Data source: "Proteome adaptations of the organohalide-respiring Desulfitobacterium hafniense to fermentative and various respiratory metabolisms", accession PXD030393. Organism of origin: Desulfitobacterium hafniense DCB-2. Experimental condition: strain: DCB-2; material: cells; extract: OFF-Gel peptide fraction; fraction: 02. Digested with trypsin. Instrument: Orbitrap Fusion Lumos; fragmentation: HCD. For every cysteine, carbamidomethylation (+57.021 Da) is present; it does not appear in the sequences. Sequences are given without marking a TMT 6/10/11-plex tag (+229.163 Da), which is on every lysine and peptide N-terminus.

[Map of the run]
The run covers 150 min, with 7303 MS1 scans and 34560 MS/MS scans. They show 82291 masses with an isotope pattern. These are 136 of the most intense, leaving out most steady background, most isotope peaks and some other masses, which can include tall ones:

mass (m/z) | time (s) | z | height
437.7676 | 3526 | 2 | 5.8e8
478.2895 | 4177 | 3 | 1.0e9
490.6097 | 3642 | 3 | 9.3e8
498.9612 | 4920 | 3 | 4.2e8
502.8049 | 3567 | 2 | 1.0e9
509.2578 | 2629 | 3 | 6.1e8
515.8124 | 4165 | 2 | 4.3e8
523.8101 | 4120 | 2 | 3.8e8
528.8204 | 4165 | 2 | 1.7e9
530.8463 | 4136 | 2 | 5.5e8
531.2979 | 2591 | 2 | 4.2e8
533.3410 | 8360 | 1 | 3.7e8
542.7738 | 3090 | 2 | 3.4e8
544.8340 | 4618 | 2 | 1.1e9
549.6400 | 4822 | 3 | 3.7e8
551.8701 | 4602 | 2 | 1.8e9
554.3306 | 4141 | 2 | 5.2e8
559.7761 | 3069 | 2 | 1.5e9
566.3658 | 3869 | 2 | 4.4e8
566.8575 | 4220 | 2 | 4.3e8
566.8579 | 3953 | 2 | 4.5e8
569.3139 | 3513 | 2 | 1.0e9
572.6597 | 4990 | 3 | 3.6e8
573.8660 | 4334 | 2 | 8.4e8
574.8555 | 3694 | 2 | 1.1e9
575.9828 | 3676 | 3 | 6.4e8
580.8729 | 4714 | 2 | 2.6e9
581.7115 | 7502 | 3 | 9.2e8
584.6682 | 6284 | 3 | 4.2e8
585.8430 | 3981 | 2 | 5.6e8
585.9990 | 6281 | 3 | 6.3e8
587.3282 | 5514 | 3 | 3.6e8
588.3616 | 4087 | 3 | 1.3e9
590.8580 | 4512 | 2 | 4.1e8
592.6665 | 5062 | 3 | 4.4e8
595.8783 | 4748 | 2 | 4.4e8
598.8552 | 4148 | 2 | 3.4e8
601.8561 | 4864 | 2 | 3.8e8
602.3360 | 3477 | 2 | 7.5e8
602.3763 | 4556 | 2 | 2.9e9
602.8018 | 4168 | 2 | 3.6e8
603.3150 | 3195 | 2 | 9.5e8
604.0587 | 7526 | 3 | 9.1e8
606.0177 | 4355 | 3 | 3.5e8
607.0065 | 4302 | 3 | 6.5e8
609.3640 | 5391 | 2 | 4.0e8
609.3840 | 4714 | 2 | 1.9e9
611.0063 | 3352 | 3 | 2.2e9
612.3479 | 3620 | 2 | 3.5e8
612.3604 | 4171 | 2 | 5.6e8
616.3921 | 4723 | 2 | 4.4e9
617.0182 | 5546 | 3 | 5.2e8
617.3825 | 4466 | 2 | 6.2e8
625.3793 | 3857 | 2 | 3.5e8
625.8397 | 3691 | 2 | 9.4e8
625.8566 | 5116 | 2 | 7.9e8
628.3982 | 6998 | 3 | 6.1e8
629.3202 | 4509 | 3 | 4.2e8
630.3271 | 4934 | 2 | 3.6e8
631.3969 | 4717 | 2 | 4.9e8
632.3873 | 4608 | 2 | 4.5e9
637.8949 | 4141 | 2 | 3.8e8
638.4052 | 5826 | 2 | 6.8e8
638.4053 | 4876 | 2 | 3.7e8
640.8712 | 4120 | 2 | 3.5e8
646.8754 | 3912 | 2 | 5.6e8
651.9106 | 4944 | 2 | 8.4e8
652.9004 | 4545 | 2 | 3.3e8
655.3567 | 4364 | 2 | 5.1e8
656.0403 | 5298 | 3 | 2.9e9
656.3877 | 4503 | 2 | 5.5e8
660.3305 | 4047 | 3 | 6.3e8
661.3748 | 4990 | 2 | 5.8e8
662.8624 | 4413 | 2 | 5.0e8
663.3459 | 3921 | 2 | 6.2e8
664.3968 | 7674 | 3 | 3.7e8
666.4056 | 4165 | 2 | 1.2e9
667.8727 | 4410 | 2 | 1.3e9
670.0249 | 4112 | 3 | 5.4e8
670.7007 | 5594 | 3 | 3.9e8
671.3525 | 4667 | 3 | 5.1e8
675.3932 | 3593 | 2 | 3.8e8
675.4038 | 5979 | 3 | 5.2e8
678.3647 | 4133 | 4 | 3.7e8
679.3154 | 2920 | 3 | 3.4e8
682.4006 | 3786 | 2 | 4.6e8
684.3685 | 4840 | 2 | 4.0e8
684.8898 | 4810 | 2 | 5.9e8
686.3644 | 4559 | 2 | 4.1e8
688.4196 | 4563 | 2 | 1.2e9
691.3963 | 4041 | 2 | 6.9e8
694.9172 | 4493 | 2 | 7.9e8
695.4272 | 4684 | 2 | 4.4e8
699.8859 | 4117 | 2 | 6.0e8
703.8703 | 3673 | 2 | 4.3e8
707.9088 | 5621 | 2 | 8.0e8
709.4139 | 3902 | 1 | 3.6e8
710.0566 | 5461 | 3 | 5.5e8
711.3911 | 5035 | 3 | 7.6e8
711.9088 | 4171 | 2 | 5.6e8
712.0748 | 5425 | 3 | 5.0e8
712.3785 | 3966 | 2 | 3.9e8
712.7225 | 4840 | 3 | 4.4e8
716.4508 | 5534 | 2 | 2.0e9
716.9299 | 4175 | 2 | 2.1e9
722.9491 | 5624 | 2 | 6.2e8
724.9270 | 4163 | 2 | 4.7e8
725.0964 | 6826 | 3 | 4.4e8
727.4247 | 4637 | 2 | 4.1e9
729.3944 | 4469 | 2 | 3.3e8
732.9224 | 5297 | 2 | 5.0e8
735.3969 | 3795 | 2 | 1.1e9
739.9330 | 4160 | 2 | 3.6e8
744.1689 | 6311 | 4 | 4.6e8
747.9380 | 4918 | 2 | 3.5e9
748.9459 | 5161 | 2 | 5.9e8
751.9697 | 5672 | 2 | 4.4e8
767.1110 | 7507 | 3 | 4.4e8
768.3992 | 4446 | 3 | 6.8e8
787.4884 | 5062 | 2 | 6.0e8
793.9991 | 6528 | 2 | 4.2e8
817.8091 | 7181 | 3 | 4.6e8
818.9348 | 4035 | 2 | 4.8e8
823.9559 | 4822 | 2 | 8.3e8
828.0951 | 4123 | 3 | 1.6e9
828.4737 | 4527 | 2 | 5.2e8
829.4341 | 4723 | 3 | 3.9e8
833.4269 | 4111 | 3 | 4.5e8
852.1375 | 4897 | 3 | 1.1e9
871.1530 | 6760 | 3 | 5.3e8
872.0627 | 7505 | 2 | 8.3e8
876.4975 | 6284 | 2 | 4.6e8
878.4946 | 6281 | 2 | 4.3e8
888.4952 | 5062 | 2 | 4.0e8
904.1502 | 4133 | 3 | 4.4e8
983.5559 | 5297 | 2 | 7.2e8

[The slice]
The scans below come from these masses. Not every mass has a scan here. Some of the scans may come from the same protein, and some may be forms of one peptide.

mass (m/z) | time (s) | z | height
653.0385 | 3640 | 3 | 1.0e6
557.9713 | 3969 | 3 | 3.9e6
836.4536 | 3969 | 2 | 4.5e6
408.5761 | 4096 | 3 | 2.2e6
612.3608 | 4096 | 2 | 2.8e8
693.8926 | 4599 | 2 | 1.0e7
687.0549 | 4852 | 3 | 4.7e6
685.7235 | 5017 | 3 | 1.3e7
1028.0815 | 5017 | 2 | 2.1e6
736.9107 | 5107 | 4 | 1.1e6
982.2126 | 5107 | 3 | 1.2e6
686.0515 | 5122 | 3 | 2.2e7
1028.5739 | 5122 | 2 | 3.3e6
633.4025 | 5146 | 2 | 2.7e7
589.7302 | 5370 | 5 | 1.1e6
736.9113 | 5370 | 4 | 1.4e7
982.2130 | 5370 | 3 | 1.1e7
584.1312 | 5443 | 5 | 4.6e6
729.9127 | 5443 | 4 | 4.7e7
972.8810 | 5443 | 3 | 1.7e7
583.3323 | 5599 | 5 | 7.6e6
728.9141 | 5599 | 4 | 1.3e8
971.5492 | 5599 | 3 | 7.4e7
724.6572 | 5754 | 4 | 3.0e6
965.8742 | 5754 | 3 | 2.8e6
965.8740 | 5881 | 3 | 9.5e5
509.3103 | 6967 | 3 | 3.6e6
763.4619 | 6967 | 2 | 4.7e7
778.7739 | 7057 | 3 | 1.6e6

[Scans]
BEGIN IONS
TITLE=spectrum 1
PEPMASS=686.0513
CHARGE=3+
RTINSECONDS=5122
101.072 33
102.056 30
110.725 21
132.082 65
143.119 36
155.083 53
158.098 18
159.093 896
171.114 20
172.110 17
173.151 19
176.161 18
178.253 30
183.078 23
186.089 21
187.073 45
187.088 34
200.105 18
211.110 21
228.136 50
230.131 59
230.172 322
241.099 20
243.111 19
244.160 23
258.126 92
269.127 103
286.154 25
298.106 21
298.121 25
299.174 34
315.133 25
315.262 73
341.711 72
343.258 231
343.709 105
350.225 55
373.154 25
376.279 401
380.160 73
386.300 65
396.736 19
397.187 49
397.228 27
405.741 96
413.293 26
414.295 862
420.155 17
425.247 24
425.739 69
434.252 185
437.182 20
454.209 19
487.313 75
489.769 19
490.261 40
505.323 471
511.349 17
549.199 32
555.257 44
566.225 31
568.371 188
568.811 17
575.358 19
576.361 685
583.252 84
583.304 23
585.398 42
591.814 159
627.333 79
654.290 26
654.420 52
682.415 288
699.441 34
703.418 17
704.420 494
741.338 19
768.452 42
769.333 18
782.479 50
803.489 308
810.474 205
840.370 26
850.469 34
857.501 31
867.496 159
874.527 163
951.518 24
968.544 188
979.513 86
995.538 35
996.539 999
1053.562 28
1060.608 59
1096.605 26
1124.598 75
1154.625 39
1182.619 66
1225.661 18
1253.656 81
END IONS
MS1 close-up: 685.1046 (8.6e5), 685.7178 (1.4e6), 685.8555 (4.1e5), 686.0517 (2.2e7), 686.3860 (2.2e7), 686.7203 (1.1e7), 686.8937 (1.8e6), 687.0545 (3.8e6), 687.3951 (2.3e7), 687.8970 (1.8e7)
Assigned peaks:
101.072	Imm-Q
102.056	Imm-E
143.119	internal AV-CO
155.083	internal PG
159.093	Imm-W
171.114	internal AV
172.110	internal QA-CO
186.089	internal QG
187.073	internal GE
200.105	internal QA
228.136	internal VQ
230.131	internal WA-CO
230.172	intact tag
243.111	internal NQ
258.126	internal WA
269.127	internal PGN
299.174	internal AVQ
315.133	internal QGE
315.262	a1
343.258	b1
373.154	internal GEW
376.279	y1
386.300	a2
397.187	internal PGNQ
414.295	b2
454.209	internal PGNQG
487.313	y2-H2O
505.323	y2
511.349	b3
568.371	b4
576.361	y3
583.252	internal PGNQGE
654.420	a5
682.415	b5
704.420	y4
782.479	a6
803.489	y5
810.474	b6
850.469	b7-NH3
857.501	y6-NH3
867.496	b7
874.527	y6
968.544	a8
979.513	b8-NH3
996.539	b8
1060.608	y7
1154.625	a9
1182.619	b9
1225.661	a10
1253.656	b10
Peptide: LAPGNQGEWAVQAQ[+0.9840]K, probability 0.99
Protein: Major membrane immunogen, membrane-anchored lipoprotein (Dhaf_1503, B8FP30)

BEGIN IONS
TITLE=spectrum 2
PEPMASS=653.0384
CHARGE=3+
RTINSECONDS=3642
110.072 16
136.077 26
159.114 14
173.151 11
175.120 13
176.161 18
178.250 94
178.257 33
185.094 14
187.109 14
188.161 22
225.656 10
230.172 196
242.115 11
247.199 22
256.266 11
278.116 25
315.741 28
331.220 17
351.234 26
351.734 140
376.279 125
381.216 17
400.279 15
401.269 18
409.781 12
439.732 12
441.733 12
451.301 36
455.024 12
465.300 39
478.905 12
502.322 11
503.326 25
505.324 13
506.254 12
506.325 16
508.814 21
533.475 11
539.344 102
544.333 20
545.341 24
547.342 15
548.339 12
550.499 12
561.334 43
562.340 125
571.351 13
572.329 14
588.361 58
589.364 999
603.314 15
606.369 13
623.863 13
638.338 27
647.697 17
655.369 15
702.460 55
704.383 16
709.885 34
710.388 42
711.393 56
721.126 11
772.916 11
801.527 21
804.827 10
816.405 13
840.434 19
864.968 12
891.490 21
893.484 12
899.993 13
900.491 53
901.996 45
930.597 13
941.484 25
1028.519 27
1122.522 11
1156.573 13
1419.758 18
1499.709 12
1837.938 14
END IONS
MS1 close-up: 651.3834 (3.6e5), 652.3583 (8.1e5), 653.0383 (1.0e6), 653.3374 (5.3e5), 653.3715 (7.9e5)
Assigned peaks:
136.077	Imm-Y
230.172	intact tag
351.734	b2++
376.279	y1
401.269	b3++
465.300	b4++
506.254	y7-NH3++
508.814	b5++
539.344	y2
623.863	b7++
702.460	b2
709.885	b9++
710.388	b9++ 13C
711.393	y4
801.527	b3
840.434	y5
941.484	y6
1028.519	y7
1156.573	y8
Peptide: KDVQSTEGDYK, probability 0.99
Protein: Major membrane immunogen, membrane-anchored lipoprotein (Dhaf_1503, B8FP30)

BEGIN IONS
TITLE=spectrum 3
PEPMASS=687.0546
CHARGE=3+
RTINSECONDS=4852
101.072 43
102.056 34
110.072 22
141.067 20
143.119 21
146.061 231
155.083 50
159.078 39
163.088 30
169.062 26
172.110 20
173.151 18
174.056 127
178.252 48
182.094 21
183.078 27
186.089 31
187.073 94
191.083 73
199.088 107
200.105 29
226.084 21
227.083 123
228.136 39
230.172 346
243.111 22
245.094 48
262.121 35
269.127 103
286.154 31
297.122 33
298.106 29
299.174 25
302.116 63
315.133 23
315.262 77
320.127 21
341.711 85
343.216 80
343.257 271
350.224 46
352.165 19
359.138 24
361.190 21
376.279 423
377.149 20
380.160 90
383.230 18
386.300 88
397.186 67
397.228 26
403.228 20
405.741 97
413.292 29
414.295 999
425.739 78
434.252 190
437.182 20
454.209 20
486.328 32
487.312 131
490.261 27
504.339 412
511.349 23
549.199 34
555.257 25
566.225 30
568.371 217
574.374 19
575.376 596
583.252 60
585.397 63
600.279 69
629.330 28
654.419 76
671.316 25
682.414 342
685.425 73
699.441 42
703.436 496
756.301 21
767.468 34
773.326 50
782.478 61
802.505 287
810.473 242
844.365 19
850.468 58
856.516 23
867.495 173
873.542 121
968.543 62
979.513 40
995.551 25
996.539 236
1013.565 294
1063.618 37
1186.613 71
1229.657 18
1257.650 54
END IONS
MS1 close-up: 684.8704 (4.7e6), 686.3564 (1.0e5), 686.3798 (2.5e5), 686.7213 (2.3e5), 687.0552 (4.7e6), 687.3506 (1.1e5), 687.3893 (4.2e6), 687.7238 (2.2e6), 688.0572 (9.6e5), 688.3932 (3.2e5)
Against scan 1, the neutral mass is about 3.01 Da heavier. The peaks in common include that scan's b2, b3, b4, b5, b6, b7, b8 and y1. Shifted by that mass: scan 1's y7 to 1063.618.
Assigned peaks:
101.072	Imm-Q
102.056	Imm-E
155.083	internal PG
159.078	internal GE-CO
169.062	internal GE-H2O
172.110	internal QA-CO
186.089	internal QG
187.073	internal GE
200.105	internal QA
228.136	internal VQ
230.172	intact tag
243.111	internal NQ
262.121	internal W[+3.9949]A
269.127	internal PGN
297.122	internal QGE-H2O
299.174	internal AVQ
302.116	internal EW[+3.9949]-H2O
315.133	internal QGE
315.262	a1
320.127	internal EW[+3.9949]
343.257	b1
359.138	internal GEW[+3.9949]-H2O
361.190	internal W[+3.9949]AV
376.279	y1
377.149	internal GEW[+3.9949]
386.300	a2
397.186	internal PGNQ
414.295	b2
454.209	internal PGNQG
486.328	y2-H2O
487.312	y2-NH3
504.339	y2
511.349	b3
568.371	b4
575.376	y3
583.252	internal PGNQGE
654.419	a5
682.414	b5
685.425	y4-H2O
703.436	y4
782.478	a6
802.505	y5
810.473	b6
850.468	b7-NH3
856.516	y6-NH3
867.495	b7
873.542	y6
968.543	a8
979.513	b8-NH3
996.539	b8
1063.618	y7
1186.613	b9
1229.657	a10
1257.650	b10
Peptide: LAPGNQGEW[+3.9949]AVQAQK, probability 0.90
Protein: Major membrane immunogen, membrane-anchored lipoprotein (Dhaf_1503, B8FP30)

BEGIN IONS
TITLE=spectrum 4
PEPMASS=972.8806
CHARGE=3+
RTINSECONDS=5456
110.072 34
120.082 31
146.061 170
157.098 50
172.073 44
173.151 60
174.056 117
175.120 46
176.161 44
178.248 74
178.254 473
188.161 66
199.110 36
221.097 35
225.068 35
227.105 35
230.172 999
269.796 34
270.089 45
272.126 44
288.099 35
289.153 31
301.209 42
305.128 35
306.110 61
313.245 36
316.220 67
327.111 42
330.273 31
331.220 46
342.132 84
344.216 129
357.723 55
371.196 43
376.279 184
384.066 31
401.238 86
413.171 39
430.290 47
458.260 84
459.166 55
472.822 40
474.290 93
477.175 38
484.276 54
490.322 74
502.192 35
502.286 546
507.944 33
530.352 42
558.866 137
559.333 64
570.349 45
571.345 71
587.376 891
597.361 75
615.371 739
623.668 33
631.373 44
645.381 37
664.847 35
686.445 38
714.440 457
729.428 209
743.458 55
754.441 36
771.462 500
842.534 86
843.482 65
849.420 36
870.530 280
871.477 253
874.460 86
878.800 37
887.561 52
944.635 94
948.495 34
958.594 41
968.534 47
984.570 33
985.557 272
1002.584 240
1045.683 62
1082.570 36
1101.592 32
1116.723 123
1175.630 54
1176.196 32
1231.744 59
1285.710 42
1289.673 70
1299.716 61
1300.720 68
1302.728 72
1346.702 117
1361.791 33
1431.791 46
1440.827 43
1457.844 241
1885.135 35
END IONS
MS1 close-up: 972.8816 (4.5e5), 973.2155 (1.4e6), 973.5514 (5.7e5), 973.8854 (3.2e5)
Assigned peaks:
157.098	internal VG
172.073	internal NG
199.110	internal PE-CO
227.105	internal PE
230.172	intact tag
272.126	internal GVD
305.128	internal W[+3.9949]N
306.110	internal DW[+3.9949]
316.220	a1
342.132	internal PED
344.216	b1
371.196	internal VGVD
376.279	y1
401.238	b2
413.171	internal PEDA
472.822	y4++
474.290	a3
477.175	internal DW[+3.9949]NG
484.276	b3-H2O
490.322	y2
502.286	b3
530.352	internal ATK
558.866	y6++
570.349	y3-NH3
587.376	y3
597.361	b4-H2O
615.371	b4
645.381	internal DATK
686.445	a5
714.440	b5
729.428	y9++
754.441	b6-NH3
771.462	b6
842.534	a7
870.530	b7
871.477	internal PEDATK
944.635	y4
968.534	b8-NH3
985.557	b8
1045.683	y5
1116.723	y6
1175.630	b9
1231.744	y7
1289.673	b10
1346.702	b11
1440.827	y9-NH3
1457.844	y9
Peptide: NGTIVGVDW[+3.9949]NGIPEDATKPNK, probability 0.90
Protein: Major membrane immunogen, membrane-anchored lipoprotein (Dhaf_1503, B8FP30)

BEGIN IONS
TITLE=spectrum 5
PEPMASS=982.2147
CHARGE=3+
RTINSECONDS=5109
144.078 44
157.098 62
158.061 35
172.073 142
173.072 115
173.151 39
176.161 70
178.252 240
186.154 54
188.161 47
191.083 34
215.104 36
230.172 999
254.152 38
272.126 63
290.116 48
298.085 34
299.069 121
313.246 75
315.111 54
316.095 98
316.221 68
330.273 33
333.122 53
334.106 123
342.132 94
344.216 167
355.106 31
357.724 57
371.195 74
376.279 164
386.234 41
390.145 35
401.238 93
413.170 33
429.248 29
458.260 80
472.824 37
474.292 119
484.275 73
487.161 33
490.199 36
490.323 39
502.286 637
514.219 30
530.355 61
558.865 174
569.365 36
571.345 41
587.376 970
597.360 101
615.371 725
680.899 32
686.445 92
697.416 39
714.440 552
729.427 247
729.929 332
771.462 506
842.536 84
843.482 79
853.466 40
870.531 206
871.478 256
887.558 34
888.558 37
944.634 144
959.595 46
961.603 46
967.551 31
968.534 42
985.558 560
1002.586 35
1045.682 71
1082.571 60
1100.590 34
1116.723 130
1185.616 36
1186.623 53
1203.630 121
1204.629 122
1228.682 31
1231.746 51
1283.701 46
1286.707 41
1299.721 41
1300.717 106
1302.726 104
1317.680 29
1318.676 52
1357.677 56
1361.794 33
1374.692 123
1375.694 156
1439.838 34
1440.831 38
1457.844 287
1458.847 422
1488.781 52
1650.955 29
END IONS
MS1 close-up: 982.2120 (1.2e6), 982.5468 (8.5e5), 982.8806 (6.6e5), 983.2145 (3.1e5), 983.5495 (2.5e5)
Compared with scan 4, this peptide measures about 28.00 Da heavier. Recurring here: scan 4's y4, y4++, y5, y6, y6++, y7, y9 and y9++. Shifted by that mass: that scan's b9 to 1203.630, b10 to 1317.680, b11 to 1374.692.
Assigned peaks:
144.078	internal NG-CO
157.098	internal VG
172.073	internal NG
215.104	internal VD
230.172	intact tag
272.126	internal GVD
316.221	a1
333.122	internal W[+31.9898]N
334.106	internal DW[+31.9898]
342.132	internal PED
344.216	b1
371.195	internal VGVD
376.279	y1
390.145	internal W[+31.9898]NG
401.238	b2
413.170	internal PEDA
472.824	y4++
474.292	a3
484.275	b3-H2O
490.199	internal GVDW[+31.9898]
490.323	y2
502.286	b3
514.219	internal PEDAT
530.355	internal ATK
558.865	y6++
569.365	y3-H2O
587.376	y3
597.360	b4-H2O
615.371	b4
680.899	y8++
686.445	a5
697.416	b5-NH3
714.440	b5
729.427	y9++
729.929	y9++ 13C
771.462	b6
842.536	a7
870.531	b7
871.478	internal PEDATK
944.634	y4
967.551	b8-H2O
968.534	b8-NH3
985.558	b8
1045.682	y5
1116.723	y6
1185.616	b9-H2O
1186.623	b9-H2O 13C
1203.630	b9
1204.629	b9 13C
1231.746	y7
1317.680	b10
1357.677	b11-NH3
1374.692	b11
1375.694	b11 13C
1439.838	y9-H2O
1440.831	y9-NH3
1457.844	y9
1458.847	y9 13C
Peptide: NGTIVGVDW[+31.9898]NGIPEDATKPNK, probability 0.90
Protein: Major membrane immunogen, membrane-anchored lipoprotein (Dhaf_1503, B8FP30)

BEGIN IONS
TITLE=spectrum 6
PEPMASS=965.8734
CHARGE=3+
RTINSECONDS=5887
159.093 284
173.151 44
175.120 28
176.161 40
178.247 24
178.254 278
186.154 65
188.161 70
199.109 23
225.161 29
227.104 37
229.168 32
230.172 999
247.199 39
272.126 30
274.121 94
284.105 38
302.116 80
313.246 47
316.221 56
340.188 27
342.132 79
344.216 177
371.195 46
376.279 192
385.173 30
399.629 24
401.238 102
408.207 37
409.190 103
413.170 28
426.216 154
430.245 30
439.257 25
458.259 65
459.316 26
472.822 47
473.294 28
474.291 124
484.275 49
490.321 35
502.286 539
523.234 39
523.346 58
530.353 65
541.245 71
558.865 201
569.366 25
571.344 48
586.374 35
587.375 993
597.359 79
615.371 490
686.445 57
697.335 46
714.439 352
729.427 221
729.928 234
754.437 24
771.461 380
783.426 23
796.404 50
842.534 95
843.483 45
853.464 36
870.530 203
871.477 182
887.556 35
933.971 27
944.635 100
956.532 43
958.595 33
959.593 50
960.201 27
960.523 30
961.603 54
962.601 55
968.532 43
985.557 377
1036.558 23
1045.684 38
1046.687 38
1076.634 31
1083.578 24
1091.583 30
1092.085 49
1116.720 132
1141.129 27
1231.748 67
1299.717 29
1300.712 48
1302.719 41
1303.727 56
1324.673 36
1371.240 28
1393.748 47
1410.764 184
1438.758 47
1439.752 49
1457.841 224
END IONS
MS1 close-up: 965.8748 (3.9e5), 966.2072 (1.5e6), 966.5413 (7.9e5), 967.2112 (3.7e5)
Against scan 4, this peptide measures about 21.02 Da lighter. Recurring here: scan 4's y4, y4++, y5, y6, y6++, y7, y9 and y9++.
Assigned peaks:
159.093	Imm-W
199.109	internal PE-CO
227.104	internal PE
230.172	intact tag
272.126	internal GVD
274.121	internal DW-CO
284.105	internal WN[-17.0265]
302.116	internal DW
316.221	a1
340.188	internal IPE
342.132	internal PED
344.216	b1
371.195	internal VGVD
376.279	y1
401.238	b2
413.170	internal PEDA
459.316	internal TK
472.822	y4++
473.294	y2-NH3
474.291	a3
484.275	b3-H2O
490.321	y2
502.286	b3
523.346	y5++
530.353	internal ATK
558.865	y6++
569.366	y3-H2O
587.375	y3
597.359	b4-H2O
615.371	b4
686.445	a5
714.439	b5
729.427	y9++
729.928	y9++ 13C
754.437	b6-NH3
771.461	b6
842.534	a7
870.530	b7
871.477	internal PEDATK
944.635	y4
960.201	precursor-NH3+++
968.532	b8-NH3
985.557	b8
1045.684	y5
1046.687	y5 13C
1091.583	y16++
1092.085	y16++ 13C
1116.720	y6
1141.129	y17++
1231.748	y7
1410.764	a12
1438.758	b12
1439.752	b12 13C
1457.841	y9
Peptide: NGTIVGVDWN[-17.0265]GIPEDATKPNK, probability 0.70
Protein: Major membrane immunogen, membrane-anchored lipoprotein (Dhaf_1503, B8FP30), if the peptide is right

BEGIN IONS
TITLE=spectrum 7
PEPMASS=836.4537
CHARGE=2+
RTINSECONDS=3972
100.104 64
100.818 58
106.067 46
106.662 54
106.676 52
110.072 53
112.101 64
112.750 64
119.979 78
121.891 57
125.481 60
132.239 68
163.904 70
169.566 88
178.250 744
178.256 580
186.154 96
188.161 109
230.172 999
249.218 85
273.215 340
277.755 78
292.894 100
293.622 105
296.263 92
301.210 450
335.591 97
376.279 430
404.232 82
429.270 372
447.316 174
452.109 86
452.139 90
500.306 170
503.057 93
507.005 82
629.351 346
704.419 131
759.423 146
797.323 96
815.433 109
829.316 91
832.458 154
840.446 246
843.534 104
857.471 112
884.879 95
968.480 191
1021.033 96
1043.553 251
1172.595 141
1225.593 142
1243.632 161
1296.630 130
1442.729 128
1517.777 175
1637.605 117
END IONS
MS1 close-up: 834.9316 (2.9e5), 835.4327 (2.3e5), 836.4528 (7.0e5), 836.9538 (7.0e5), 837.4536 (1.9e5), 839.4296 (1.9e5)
Assigned peaks:
110.072	Imm-H
230.172	intact tag
273.215	a1
301.210	b1
376.279	y1
429.270	b2
447.316	y2
500.306	b3
629.351	b4
704.419	y4
815.433	b5
840.446	y5-NH3
857.471	y5
968.480	b6
1043.553	y6
1172.595	y7
1225.593	b8
1243.632	y8
1296.630	b9
Peptide: AQAEWH[+15.9949]EQAK, probability 0.90
Protein: Major membrane immunogen, membrane-anchored lipoprotein (Dhaf_1503, B8FP30)

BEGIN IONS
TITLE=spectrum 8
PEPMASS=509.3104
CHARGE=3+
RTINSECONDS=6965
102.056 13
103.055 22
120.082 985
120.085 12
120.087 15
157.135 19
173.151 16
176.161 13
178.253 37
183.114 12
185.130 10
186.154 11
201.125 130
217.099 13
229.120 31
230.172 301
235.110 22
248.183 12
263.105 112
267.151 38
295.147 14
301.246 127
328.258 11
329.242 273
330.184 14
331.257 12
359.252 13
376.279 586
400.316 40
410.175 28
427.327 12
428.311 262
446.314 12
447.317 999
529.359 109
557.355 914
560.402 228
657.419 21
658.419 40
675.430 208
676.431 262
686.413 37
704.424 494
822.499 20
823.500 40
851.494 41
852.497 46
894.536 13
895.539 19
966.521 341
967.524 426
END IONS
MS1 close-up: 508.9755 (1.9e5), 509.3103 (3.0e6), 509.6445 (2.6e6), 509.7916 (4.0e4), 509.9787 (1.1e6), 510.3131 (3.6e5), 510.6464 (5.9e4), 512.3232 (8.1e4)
Assigned peaks:
102.056	Imm-E
120.082	Imm-F
157.135	internal LA-CO
185.130	internal LA
201.125	internal VE-CO
229.120	internal VE
230.172	intact tag
235.110	internal FD-CO
263.105	internal FD
267.151	internal FF-CO
295.147	internal FF
301.246	a1
329.242	b1
359.252	y1-NH3
376.279	y1
400.316	a2
410.175	internal FFD
428.311	b2
447.317	y2
529.359	a3
557.355	b3
560.402	y3
657.419	y4-H2O
675.430	y4
676.431	a4
686.413	b4-H2O
704.424	b4
822.499	y5
823.500	a5
851.494	b5
966.521	b6
Peptide: VVEFFDLAK, probability 0.99
Protein: Major membrane immunogen, membrane-anchored lipoprotein (Dhaf_1503, B8FP30)

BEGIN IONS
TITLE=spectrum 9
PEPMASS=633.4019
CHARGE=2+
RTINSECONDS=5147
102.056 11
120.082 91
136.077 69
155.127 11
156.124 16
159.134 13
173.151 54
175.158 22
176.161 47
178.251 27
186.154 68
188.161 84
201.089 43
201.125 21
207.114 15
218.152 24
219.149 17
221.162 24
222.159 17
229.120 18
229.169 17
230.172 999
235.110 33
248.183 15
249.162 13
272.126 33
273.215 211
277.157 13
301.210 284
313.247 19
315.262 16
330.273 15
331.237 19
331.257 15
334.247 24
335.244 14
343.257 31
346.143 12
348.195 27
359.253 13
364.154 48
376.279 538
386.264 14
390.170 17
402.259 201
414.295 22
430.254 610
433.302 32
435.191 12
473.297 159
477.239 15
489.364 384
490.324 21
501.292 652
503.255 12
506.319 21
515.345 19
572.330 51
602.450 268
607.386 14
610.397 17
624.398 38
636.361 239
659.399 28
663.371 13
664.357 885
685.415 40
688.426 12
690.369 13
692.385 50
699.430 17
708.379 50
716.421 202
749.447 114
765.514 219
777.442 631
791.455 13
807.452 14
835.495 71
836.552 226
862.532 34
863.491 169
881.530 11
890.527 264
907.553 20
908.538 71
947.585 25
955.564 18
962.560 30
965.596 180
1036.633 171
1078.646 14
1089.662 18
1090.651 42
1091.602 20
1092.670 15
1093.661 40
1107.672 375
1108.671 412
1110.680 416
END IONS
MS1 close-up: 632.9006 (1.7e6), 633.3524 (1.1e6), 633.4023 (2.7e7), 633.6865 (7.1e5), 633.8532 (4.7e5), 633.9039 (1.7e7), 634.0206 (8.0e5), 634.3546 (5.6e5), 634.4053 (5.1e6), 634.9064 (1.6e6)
Assigned peaks:
102.056	Imm-E
136.077	Imm-Y
201.089	internal EA
207.114	internal AY-CO
230.172	intact tag
235.110	internal AY
249.162	internal YL-CO
273.215	a1
277.157	internal YL
301.210	b1
346.143	internal EAY-H2O
348.195	internal AYL
359.253	y1-NH3
364.154	internal EAY
376.279	y1
402.259	a2
430.254	b2
473.297	a3
477.239	internal EAYL
489.364	y2
501.292	b3
602.450	y3
624.398	precursor-H2O++
636.361	a4
664.357	b4
749.447	a5
765.514	y4
777.442	b5
836.552	y5
862.532	a6
890.527	b6
947.585	y6-H2O
965.596	y6
Peptide: AEAYLLK, probability 0.98
Protein: Major membrane immunogen, membrane-anchored lipoprotein (Dhaf_1503, B8FP30)

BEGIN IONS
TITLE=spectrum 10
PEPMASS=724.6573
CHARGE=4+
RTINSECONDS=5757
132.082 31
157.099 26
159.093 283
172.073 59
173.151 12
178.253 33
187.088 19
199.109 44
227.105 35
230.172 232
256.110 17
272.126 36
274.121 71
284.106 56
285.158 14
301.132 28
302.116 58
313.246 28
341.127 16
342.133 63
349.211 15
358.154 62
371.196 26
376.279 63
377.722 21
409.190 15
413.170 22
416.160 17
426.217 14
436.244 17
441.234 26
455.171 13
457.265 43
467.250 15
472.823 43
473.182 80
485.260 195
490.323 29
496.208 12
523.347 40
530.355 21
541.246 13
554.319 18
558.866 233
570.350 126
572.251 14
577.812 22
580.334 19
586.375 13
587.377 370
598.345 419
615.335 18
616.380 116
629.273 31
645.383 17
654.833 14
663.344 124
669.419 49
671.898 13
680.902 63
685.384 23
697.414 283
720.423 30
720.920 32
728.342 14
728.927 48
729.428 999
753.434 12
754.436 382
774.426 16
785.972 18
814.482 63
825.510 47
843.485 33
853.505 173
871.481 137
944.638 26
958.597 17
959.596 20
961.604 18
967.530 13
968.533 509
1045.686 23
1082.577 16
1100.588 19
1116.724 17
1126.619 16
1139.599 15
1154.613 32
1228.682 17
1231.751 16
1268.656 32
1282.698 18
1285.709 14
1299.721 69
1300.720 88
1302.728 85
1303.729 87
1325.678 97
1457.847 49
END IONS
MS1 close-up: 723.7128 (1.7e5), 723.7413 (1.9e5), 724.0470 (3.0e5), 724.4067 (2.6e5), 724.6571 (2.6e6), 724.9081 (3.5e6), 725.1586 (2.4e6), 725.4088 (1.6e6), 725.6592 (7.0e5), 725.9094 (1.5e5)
Relative to scan 4, the neutral mass is about 21.02 Da lighter. Recurring here: scan 4's y4, y4++, y5, y6, y6++, y7, y9 and y9++. Shifted by that mass: scan 4's b9 to 1154.613, b10 to 1268.656, b11 to 1325.678.
Assigned peaks:
157.099	internal VG
159.093	Imm-W
172.073	internal NG
199.109	internal PE-CO
227.105	internal PE
230.172	intact tag
272.126	internal GVD
274.121	internal DW-CO
285.158	internal NGI
301.132	internal WN
302.116	internal DW
342.133	internal PED
358.154	internal WNG
371.196	internal VGVD
376.279	y1
413.170	internal PEDA
416.160	internal DWN
457.265	a3
467.250	b3-H2O
472.823	y4++
473.182	internal DWNG
485.260	b3
490.323	y2
523.347	y5++
530.355	internal ATK
558.866	y6++
570.350	y3-NH3
580.334	b4-H2O
587.377	y3
598.345	b4
616.380	y7++
645.383	internal DATK
669.419	a5
671.898	y8-H2O++
680.902	y8++
697.414	b5
720.423	y9-H2O++
720.920	y9-NH3++
729.428	y9++
754.436	b6
785.972	y10++
814.482	y11++
825.510	a7
853.505	b7
871.481	internal PEDATK
944.638	y4
968.533	b8
1045.686	y5
1116.724	y6
1126.619	a9
1154.613	b9
1231.751	y7
1268.656	b10
1325.678	b11
1457.847	y9
Peptide: N[-17.0265]GTIVGVDWNGIPEDATKPNK, probability 0.70
Protein: Major membrane immunogen, membrane-anchored lipoprotein (Dhaf_1503, B8FP30), if the peptide is right

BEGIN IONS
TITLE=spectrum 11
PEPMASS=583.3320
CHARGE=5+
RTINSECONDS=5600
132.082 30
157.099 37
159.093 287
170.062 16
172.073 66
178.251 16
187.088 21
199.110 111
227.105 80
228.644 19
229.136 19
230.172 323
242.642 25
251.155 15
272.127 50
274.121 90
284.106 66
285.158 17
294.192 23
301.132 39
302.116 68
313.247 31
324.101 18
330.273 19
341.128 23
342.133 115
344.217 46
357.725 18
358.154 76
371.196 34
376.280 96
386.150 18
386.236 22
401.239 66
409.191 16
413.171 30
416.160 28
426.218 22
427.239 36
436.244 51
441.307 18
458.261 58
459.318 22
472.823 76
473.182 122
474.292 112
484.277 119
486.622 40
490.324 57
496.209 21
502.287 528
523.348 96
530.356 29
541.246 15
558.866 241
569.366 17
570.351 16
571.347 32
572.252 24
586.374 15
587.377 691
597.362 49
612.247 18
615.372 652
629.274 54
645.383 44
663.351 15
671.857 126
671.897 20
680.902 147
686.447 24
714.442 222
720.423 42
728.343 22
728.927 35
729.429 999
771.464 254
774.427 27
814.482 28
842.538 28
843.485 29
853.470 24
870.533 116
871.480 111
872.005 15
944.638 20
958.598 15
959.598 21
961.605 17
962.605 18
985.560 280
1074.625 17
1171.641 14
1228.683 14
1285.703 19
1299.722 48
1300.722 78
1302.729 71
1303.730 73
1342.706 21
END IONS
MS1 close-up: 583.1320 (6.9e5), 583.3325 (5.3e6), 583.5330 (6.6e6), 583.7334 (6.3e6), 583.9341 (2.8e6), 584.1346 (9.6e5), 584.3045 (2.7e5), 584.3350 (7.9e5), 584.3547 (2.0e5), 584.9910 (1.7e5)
Against scan 4, the neutral mass is about 4.00 Da lighter. Shared peaks include that scan's b8, y1, y2, y3, y4, y4++, y6++ and y9++. Shifted by that mass: scan 4's b9 to 1171.641, b11 to 1342.706.
Assigned peaks:
157.099	internal VG
159.093	Imm-W
172.073	internal NG
199.110	internal PE-CO
227.105	internal PE
230.172	intact tag
272.127	internal GVD
274.121	internal DW-CO
285.158	internal NGI
294.192	y3++
301.132	internal WN
302.116	internal DW
342.133	internal PED
344.217	b1
358.154	internal WNG
371.196	internal VGVD
376.280	y1
401.239	b2
413.171	internal PEDA
416.160	internal DWN
441.307	internal TK-H2O
459.318	internal TK
472.823	y4++
473.182	internal DWNG
474.292	a3
484.277	b3-H2O
486.622	y9+++
490.324	y2
502.287	b3
523.348	y5++
530.356	internal ATK
558.866	y6++
569.366	y3-H2O
570.351	y3-NH3
587.377	y3
597.362	b4-H2O
615.372	b4
645.383	internal DATK
671.897	y8-H2O++
680.902	y8++
686.447	a5
714.442	b5
720.423	y9-H2O++
729.429	y9++
771.464	b6
814.482	y11++
842.538	a7
870.533	b7
871.480	internal PEDATK
944.638	y4
985.560	b8
1171.641	b9
1342.706	b11
Peptide: NGTIVGVDWNGIPEDATKPNK, probability 0.99
Protein: Major membrane immunogen, membrane-anchored lipoprotein (Dhaf_1503, B8FP30)

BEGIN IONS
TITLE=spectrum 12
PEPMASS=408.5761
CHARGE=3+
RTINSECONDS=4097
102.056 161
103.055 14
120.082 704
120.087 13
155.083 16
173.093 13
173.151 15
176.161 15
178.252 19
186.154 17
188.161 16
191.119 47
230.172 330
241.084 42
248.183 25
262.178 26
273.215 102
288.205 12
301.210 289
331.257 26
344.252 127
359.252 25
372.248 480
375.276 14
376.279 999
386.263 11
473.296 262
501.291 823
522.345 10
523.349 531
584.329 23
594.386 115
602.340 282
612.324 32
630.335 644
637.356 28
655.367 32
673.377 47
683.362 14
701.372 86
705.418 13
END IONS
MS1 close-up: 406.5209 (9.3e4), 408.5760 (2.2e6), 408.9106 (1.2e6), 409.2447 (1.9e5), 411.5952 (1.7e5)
Assigned peaks:
102.056	Imm-E
120.082	Imm-F
230.172	intact tag
262.178	y2++
273.215	a1
301.210	b1
344.252	a2
359.252	y1-NH3
372.248	b2
376.279	y1
473.296	a3
501.291	b3
523.349	y2
594.386	y3
602.340	a4
612.324	b4-H2O
630.335	b4
673.377	a5
683.362	b5-H2O
701.372	b5
705.418	y4-H2O
Peptide: AAEEAFK, probability 0.99
Protein: Major membrane immunogen, membrane-anchored lipoprotein (Dhaf_1503, B8FP30)

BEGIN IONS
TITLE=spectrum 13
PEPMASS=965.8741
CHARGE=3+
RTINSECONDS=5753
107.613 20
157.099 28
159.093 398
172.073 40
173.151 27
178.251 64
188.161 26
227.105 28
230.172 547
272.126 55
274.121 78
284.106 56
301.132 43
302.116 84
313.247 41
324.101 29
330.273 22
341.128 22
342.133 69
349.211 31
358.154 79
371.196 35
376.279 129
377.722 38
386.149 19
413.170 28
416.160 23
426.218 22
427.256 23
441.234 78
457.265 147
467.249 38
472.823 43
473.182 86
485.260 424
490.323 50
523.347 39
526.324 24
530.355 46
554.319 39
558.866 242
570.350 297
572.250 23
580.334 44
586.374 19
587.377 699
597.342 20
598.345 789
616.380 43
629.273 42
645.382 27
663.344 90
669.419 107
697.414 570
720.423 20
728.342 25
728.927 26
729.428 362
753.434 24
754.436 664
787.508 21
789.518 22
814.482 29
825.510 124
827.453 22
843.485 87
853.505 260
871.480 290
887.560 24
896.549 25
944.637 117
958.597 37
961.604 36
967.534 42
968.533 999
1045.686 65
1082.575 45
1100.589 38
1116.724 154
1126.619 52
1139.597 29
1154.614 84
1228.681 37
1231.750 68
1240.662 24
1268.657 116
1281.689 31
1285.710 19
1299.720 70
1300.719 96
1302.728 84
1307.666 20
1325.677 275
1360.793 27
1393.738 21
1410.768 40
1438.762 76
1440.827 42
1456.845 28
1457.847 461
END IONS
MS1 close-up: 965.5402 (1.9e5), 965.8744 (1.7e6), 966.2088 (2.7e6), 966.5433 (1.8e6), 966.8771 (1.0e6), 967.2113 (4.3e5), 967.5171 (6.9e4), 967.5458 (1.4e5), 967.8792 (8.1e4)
Against scan 11, this peptide measures about 17.02 Da lighter. Recurring here: scan 11's y2, y3, y4, y4++, y5++, y6++, y9++ and y11++. Moved by the same mass: scan 11's b3 to 485.260, b4 to 598.345, b5 to 697.414, b6 to 754.436, b7 to 853.505.
Assigned peaks:
157.099	internal VG
159.093	Imm-W
172.073	internal NG
227.105	internal PE
230.172	intact tag
272.126	internal GVD
274.121	internal DW-CO
301.132	internal WN
302.116	internal DW
342.133	internal PED
358.154	internal WNG
371.196	internal VGVD
376.279	y1
413.170	internal PEDA
416.160	internal DWN
457.265	a3
467.249	b3-H2O
472.823	y4++
473.182	internal DWNG
485.260	b3
490.323	y2
523.347	y5++
530.355	internal ATK
558.866	y6++
570.350	y3-NH3
580.334	b4-H2O
587.377	y3
598.345	b4
616.380	y7++
645.382	internal DATK
669.419	a5
697.414	b5
720.423	y9-H2O++
729.428	y9++
754.436	b6
814.482	y11++
825.510	a7
853.505	b7
871.480	internal PEDATK
944.637	y4
968.533	b8
1045.686	y5
1116.724	y6
1126.619	a9
1154.614	b9
1231.750	y7
1240.662	a10
1268.657	b10
1307.666	b11-H2O
1325.677	b11
1360.793	y8
1410.768	a12
1438.762	b12
1440.827	y9-NH3
1457.847	y9
Peptide: N[-17.0265]GTIVGVDWNGIPEDATKPNK, probability 0.70
Protein: Major membrane immunogen, membrane-anchored lipoprotein (Dhaf_1503, B8FP30), if the peptide is right

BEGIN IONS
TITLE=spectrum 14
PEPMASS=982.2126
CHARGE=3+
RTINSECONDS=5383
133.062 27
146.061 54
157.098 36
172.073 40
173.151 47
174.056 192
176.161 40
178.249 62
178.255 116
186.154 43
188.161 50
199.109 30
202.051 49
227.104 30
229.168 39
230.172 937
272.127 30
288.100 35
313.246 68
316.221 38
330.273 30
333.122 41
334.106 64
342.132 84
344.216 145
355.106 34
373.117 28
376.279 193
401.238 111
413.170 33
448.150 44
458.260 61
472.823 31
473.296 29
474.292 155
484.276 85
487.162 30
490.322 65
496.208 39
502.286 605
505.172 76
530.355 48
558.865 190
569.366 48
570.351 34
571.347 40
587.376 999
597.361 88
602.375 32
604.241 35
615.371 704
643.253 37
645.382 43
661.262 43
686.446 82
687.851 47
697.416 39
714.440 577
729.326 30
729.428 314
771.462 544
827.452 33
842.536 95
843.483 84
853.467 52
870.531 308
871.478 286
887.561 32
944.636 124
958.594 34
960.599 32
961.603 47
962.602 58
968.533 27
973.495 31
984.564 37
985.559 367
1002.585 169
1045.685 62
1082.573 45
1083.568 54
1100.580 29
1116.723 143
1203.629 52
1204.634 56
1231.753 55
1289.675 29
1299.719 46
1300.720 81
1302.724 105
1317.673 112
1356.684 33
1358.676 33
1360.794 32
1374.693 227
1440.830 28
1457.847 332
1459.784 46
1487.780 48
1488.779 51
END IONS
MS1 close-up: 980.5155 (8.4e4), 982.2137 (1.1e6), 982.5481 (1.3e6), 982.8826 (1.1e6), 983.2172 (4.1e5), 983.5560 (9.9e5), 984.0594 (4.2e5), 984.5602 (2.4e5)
Same precursor as scan 5, but 5 min later. The peaks in common include scan 5's y4, y4++, y5, y6, y6++, y7, y9 and y9++.
Assigned peaks:
157.098	internal VG
172.073	internal NG
199.109	internal PE-CO
227.104	internal PE
230.172	intact tag
272.127	internal GVD
316.221	a1
333.122	internal W[+31.9898]N
334.106	internal DW[+31.9898]
342.132	internal PED
344.216	b1
376.279	y1
401.238	b2
413.170	internal PEDA
448.150	internal DW[+31.9898]N
472.823	y4++
473.296	y2-NH3
474.292	a3
484.276	b3-H2O
490.322	y2
502.286	b3
505.172	internal DW[+31.9898]NG
530.355	internal ATK
558.865	y6++
569.366	y3-H2O
570.351	y3-NH3
587.376	y3
597.361	b4-H2O
615.371	b4
645.382	internal DATK
686.446	a5
697.416	b5-NH3
714.440	b5
729.428	y9++
771.462	b6
842.536	a7
870.531	b7
871.478	internal PEDATK
944.636	y4
968.533	b8-NH3
985.559	b8
1045.685	y5
1116.723	y6
1203.629	b9
1204.634	b9 13C
1231.753	y7
1289.675	a10
1317.673	b10
1356.684	b11-H2O
1360.794	y8
1374.693	b11
1440.830	y9-NH3
1457.847	y9
1459.784	a12
1487.780	b12
1488.779	b12 13C
Peptide: NGTIVGVDW[+31.9898]NGIPEDATKPNK, probability 0.90
Protein: Major membrane immunogen, membrane-anchored lipoprotein (Dhaf_1503, B8FP30)

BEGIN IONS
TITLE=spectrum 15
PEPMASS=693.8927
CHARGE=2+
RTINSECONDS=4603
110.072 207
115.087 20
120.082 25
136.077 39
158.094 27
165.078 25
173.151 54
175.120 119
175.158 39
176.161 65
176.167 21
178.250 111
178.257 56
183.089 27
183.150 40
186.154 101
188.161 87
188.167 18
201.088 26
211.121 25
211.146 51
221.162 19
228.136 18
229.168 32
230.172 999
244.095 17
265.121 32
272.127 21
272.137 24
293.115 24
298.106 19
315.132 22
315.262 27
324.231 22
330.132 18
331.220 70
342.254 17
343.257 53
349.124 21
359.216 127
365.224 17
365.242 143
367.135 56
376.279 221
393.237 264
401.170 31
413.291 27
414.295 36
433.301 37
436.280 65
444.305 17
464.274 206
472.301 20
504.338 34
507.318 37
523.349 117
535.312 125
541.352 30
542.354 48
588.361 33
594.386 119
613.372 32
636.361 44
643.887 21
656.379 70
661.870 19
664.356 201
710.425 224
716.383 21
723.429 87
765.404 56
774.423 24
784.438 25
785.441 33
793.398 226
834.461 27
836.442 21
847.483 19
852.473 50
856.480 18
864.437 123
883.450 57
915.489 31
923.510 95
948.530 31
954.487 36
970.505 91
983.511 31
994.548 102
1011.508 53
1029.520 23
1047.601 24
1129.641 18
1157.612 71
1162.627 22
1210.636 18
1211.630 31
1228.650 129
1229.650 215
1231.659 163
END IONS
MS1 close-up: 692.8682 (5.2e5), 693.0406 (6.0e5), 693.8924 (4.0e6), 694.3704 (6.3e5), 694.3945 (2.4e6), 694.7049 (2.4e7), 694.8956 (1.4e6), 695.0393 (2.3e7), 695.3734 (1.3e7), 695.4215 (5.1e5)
Compared with scan 12, this peptide measures about 163.06 Da heavier. Recurring here: that scan's y1, y2 and y3. Moved by the same mass: scan 12's b1 to 464.274 (b2 here), b2 to 535.312 (b3 here), b3 to 664.356 (b4 here), b4 to 793.398 (b5 here), b5 to 864.437 (b6 here).
Assigned peaks:
120.082	Imm-F
136.077	Imm-Y
230.172	intact tag
272.127	internal AAE
330.132	internal AEE
365.242	a1
376.279	y1
393.237	b1
401.170	internal AAEE
436.280	a2
464.274	b2
507.318	a3
523.349	y2
535.312	b3
594.386	y3
636.361	a4
664.356	b4
723.429	y4
765.404	a5
793.398	b5
834.461	y5-H2O
836.442	a6
852.473	y5
864.437	b6
923.510	y6
983.511	a7
994.548	y7
1011.508	b7
Peptide: YAAEEAFK, probability 0.99
Protein: Major membrane immunogen, membrane-anchored lipoprotein (Dhaf_1503, B8FP30)

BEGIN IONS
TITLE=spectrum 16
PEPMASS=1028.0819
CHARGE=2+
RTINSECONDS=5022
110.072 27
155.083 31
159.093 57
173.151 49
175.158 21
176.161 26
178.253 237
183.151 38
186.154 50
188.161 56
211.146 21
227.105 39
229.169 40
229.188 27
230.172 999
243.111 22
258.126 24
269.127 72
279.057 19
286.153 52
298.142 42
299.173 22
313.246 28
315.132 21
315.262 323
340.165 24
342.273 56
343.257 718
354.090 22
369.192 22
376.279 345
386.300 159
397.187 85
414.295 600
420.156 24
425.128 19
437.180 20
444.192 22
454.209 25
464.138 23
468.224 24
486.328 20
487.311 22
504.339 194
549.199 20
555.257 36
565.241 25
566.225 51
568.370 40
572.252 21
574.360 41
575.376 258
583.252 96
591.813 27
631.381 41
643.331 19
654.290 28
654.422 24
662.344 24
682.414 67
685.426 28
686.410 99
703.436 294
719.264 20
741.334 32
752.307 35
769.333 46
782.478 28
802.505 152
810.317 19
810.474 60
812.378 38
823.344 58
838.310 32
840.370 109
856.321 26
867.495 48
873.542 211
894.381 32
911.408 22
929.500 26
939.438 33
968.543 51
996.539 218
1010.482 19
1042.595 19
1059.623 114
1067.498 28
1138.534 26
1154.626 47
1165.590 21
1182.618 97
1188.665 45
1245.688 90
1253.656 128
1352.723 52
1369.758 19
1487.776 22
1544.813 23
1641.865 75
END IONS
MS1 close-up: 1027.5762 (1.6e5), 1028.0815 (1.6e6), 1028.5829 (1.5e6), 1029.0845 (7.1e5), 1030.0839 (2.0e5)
Relative to scan 1, the neutral mass is about 0.98 Da lighter. Recurring here: that scan's b4, b5, b6, b7, b8, b9, b10 and y1. Moved by the same mass: scan 1's y2 to 504.339, y3 to 575.376, y4 to 703.436, y5 to 802.505, y6 to 873.542.
Assigned peaks:
155.083	internal PG
159.093	Imm-W
230.172	intact tag
243.111	internal NQ
258.126	internal WA
269.127	internal PGN
299.173	internal AVQ
315.132	internal QGE
315.262	a1
340.165	internal APGN
343.257	b1
376.279	y1
386.300	a2
397.187	internal PGNQ
414.295	b2
444.192	internal GEWA
454.209	internal PGNQG
486.328	y2-H2O
487.311	y2-NH3
504.339	y2
568.370	b4
575.376	y3
583.252	internal PGNQGE
654.422	a5
682.414	b5
685.426	y4-H2O
686.410	y4-NH3
703.436	y4
782.478	a6
802.505	y5
810.474	b6
867.495	b7
873.542	y6
968.543	a8
996.539	b8
1042.595	y7-NH3
1059.623	y7
1154.626	a9
1165.590	b9-NH3
1182.618	b9
1188.665	y8
1245.688	y9
1253.656	b10
1352.723	b11
1544.813	y12
1641.865	y13
Peptide: LAPGNQGEWAVQAQK, probability 0.99
Protein: Major membrane immunogen, membrane-anchored lipoprotein (Dhaf_1503, B8FP30)

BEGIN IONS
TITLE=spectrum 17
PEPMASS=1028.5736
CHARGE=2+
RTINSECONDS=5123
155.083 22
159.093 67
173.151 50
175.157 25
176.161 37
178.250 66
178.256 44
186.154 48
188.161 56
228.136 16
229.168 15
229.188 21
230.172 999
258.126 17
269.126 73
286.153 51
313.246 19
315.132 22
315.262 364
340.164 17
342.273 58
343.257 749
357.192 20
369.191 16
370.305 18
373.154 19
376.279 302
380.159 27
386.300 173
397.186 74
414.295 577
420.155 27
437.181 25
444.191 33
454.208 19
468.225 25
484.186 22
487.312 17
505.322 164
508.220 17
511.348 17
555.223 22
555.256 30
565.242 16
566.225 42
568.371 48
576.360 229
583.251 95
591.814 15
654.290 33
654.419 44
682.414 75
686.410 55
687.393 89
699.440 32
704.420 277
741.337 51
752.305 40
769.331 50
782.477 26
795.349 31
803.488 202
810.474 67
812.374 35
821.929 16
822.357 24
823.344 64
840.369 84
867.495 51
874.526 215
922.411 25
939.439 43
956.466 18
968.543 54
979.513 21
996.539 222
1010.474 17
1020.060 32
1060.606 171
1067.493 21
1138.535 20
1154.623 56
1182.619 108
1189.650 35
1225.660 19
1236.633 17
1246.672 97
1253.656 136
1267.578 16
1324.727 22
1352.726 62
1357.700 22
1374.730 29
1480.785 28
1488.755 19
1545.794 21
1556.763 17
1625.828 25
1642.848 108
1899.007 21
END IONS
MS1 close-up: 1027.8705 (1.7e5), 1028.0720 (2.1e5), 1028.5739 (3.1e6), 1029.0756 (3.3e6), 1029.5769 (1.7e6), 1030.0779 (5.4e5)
The same neutral mass as scan 1, in a different charge state and at about the same time. Shared peaks include scan 1's b10, y1, y2, y3, y4, y5, y6 and y7.
Assigned peaks:
155.083	internal PG
159.093	Imm-W
228.136	internal VQ
230.172	intact tag
258.126	internal WA
269.126	internal PGN
315.132	internal QGE
315.262	a1
340.164	internal APGN
343.257	b1
357.192	internal WAV
373.154	internal GEW
376.279	y1
386.300	a2
397.186	internal PGNQ
414.295	b2
444.191	internal GEWA
454.208	internal PGNQG
487.312	y2-H2O
505.322	y2
511.348	b3
568.371	b4
576.360	y3
583.251	internal PGNQGE
654.419	a5
682.414	b5
686.410	y4-H2O
687.393	y4-NH3
704.420	y4
782.477	a6
803.488	y5
810.474	b6
821.929	y13++
867.495	b7
874.526	y6
968.543	a8
979.513	b8-NH3
996.539	b8
1020.060	precursor-NH3++
1060.606	y7
1154.623	a9
1182.619	b9
1189.650	y8
1225.660	a10
1236.633	b10-NH3
1246.672	y9
1253.656	b10
1324.727	a11
1352.726	b11
1357.700	y10-NH3
1374.730	y10
1480.785	b12
1545.794	y12
1625.828	y13-NH3
1642.848	y13
Peptide: LAPGNQGEWAVQAQ[+0.9840]K, probability 0.99
Protein: Major membrane immunogen, membrane-anchored lipoprotein (Dhaf_1503, B8FP30)

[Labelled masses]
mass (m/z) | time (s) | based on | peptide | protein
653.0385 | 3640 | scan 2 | KDVQSTEGDYK | Major membrane immunogen, membrane-anchored lipoprotein (B8FP30)
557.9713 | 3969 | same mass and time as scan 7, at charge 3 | AQAEWH[+15.9949]EQAK | Major membrane immunogen, membrane-anchored lipoprotein (B8FP30)
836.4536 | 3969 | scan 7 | AQAEWH[+15.9949]EQAK | Major membrane immunogen, membrane-anchored lipoprotein (B8FP30)
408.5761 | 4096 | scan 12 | AAEEAFK | Major membrane immunogen, membrane-anchored lipoprotein (B8FP30)
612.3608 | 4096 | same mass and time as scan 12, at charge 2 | AAEEAFK | Major membrane immunogen, membrane-anchored lipoprotein (B8FP30)
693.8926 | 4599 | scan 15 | YAAEEAFK | Major membrane immunogen, membrane-anchored lipoprotein (B8FP30)
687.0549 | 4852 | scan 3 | LAPGNQGEW[+3.9949]AVQAQK | Major membrane immunogen, membrane-anchored lipoprotein (B8FP30)
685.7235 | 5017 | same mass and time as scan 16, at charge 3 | LAPGNQGEWAVQAQK | Major membrane immunogen, membrane-anchored lipoprotein (B8FP30)
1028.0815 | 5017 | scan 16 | LAPGNQGEWAVQAQK | Major membrane immunogen, membrane-anchored lipoprotein (B8FP30)
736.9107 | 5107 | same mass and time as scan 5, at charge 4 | NGTIVGVDW[+31.9898]NGIPEDATKPNK | Major membrane immunogen, membrane-anchored lipoprotein (B8FP30)
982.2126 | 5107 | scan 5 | NGTIVGVDW[+31.9898]NGIPEDATKPNK | Major membrane immunogen, membrane-anchored lipoprotein (B8FP30)
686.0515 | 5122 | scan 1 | LAPGNQGEWAVQAQ[+0.9840]K | Major membrane immunogen, membrane-anchored lipoprotein (B8FP30)
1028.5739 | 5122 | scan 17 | LAPGNQGEWAVQAQ[+0.9840]K | Major membrane immunogen, membrane-anchored lipoprotein (B8FP30)
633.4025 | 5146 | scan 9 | AEAYLLK | Major membrane immunogen, membrane-anchored lipoprotein (B8FP30)
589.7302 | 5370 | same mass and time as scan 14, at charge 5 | NGTIVGVDW[+31.9898]NGIPEDATKPNK | Major membrane immunogen, membrane-anchored lipoprotein (B8FP30)
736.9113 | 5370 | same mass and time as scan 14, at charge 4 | NGTIVGVDW[+31.9898]NGIPEDATKPNK | Major membrane immunogen, membrane-anchored lipoprotein (B8FP30)
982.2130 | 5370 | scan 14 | NGTIVGVDW[+31.9898]NGIPEDATKPNK | Major membrane immunogen, membrane-anchored lipoprotein (B8FP30)
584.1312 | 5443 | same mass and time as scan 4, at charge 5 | NGTIVGVDW[+3.9949]NGIPEDATKPNK | Major membrane immunogen, membrane-anchored lipoprotein (B8FP30)
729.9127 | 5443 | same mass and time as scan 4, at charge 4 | NGTIVGVDW[+3.9949]NGIPEDATKPNK | Major membrane immunogen, membrane-anchored lipoprotein (B8FP30)
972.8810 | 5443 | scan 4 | NGTIVGVDW[+3.9949]NGIPEDATKPNK | Major membrane immunogen, membrane-anchored lipoprotein (B8FP30)
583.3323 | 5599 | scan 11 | NGTIVGVDWNGIPEDATKPNK | Major membrane immunogen, membrane-anchored lipoprotein (B8FP30)
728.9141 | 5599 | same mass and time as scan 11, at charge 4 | NGTIVGVDWNGIPEDATKPNK | Major membrane immunogen, membrane-anchored lipoprotein (B8FP30)
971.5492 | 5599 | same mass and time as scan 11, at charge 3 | NGTIVGVDWNGIPEDATKPNK | Major membrane immunogen, membrane-anchored lipoprotein (B8FP30)
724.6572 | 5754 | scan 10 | N[-17.0265]GTIVGVDWNGIPEDATKPNK (uncertain) | Major membrane immunogen, membrane-anchored lipoprotein (B8FP30), if the peptide is right
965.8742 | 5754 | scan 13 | N[-17.0265]GTIVGVDWNGIPEDATKPNK (uncertain) | Major membrane immunogen, membrane-anchored lipoprotein (B8FP30), if the peptide is right
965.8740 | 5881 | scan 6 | NGTIVGVDWN[-17.0265]GIPEDATKPNK (uncertain) | Major membrane immunogen, membrane-anchored lipoprotein (B8FP30), if the peptide is right
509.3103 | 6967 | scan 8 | VVEFFDLAK | Major membrane immunogen, membrane-anchored lipoprotein (B8FP30)
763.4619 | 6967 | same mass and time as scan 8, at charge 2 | VVEFFDLAK | Major membrane immunogen, membrane-anchored lipoprotein (B8FP30)
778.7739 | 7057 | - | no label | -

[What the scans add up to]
- Scans 1, 2, 3, 4, 5, 7, 8, 9, 11, 12, 14, 15, 16 and 17: 8 peptides of Major membrane immunogen, membrane-anchored lipoprotein (Dhaf_1503, B8FP30). These scans cover residues 232-241, 243-249, 275-283, 302-309 and 322-367 of its 415 residues. Scans 6, 10 and 13 may belong here too.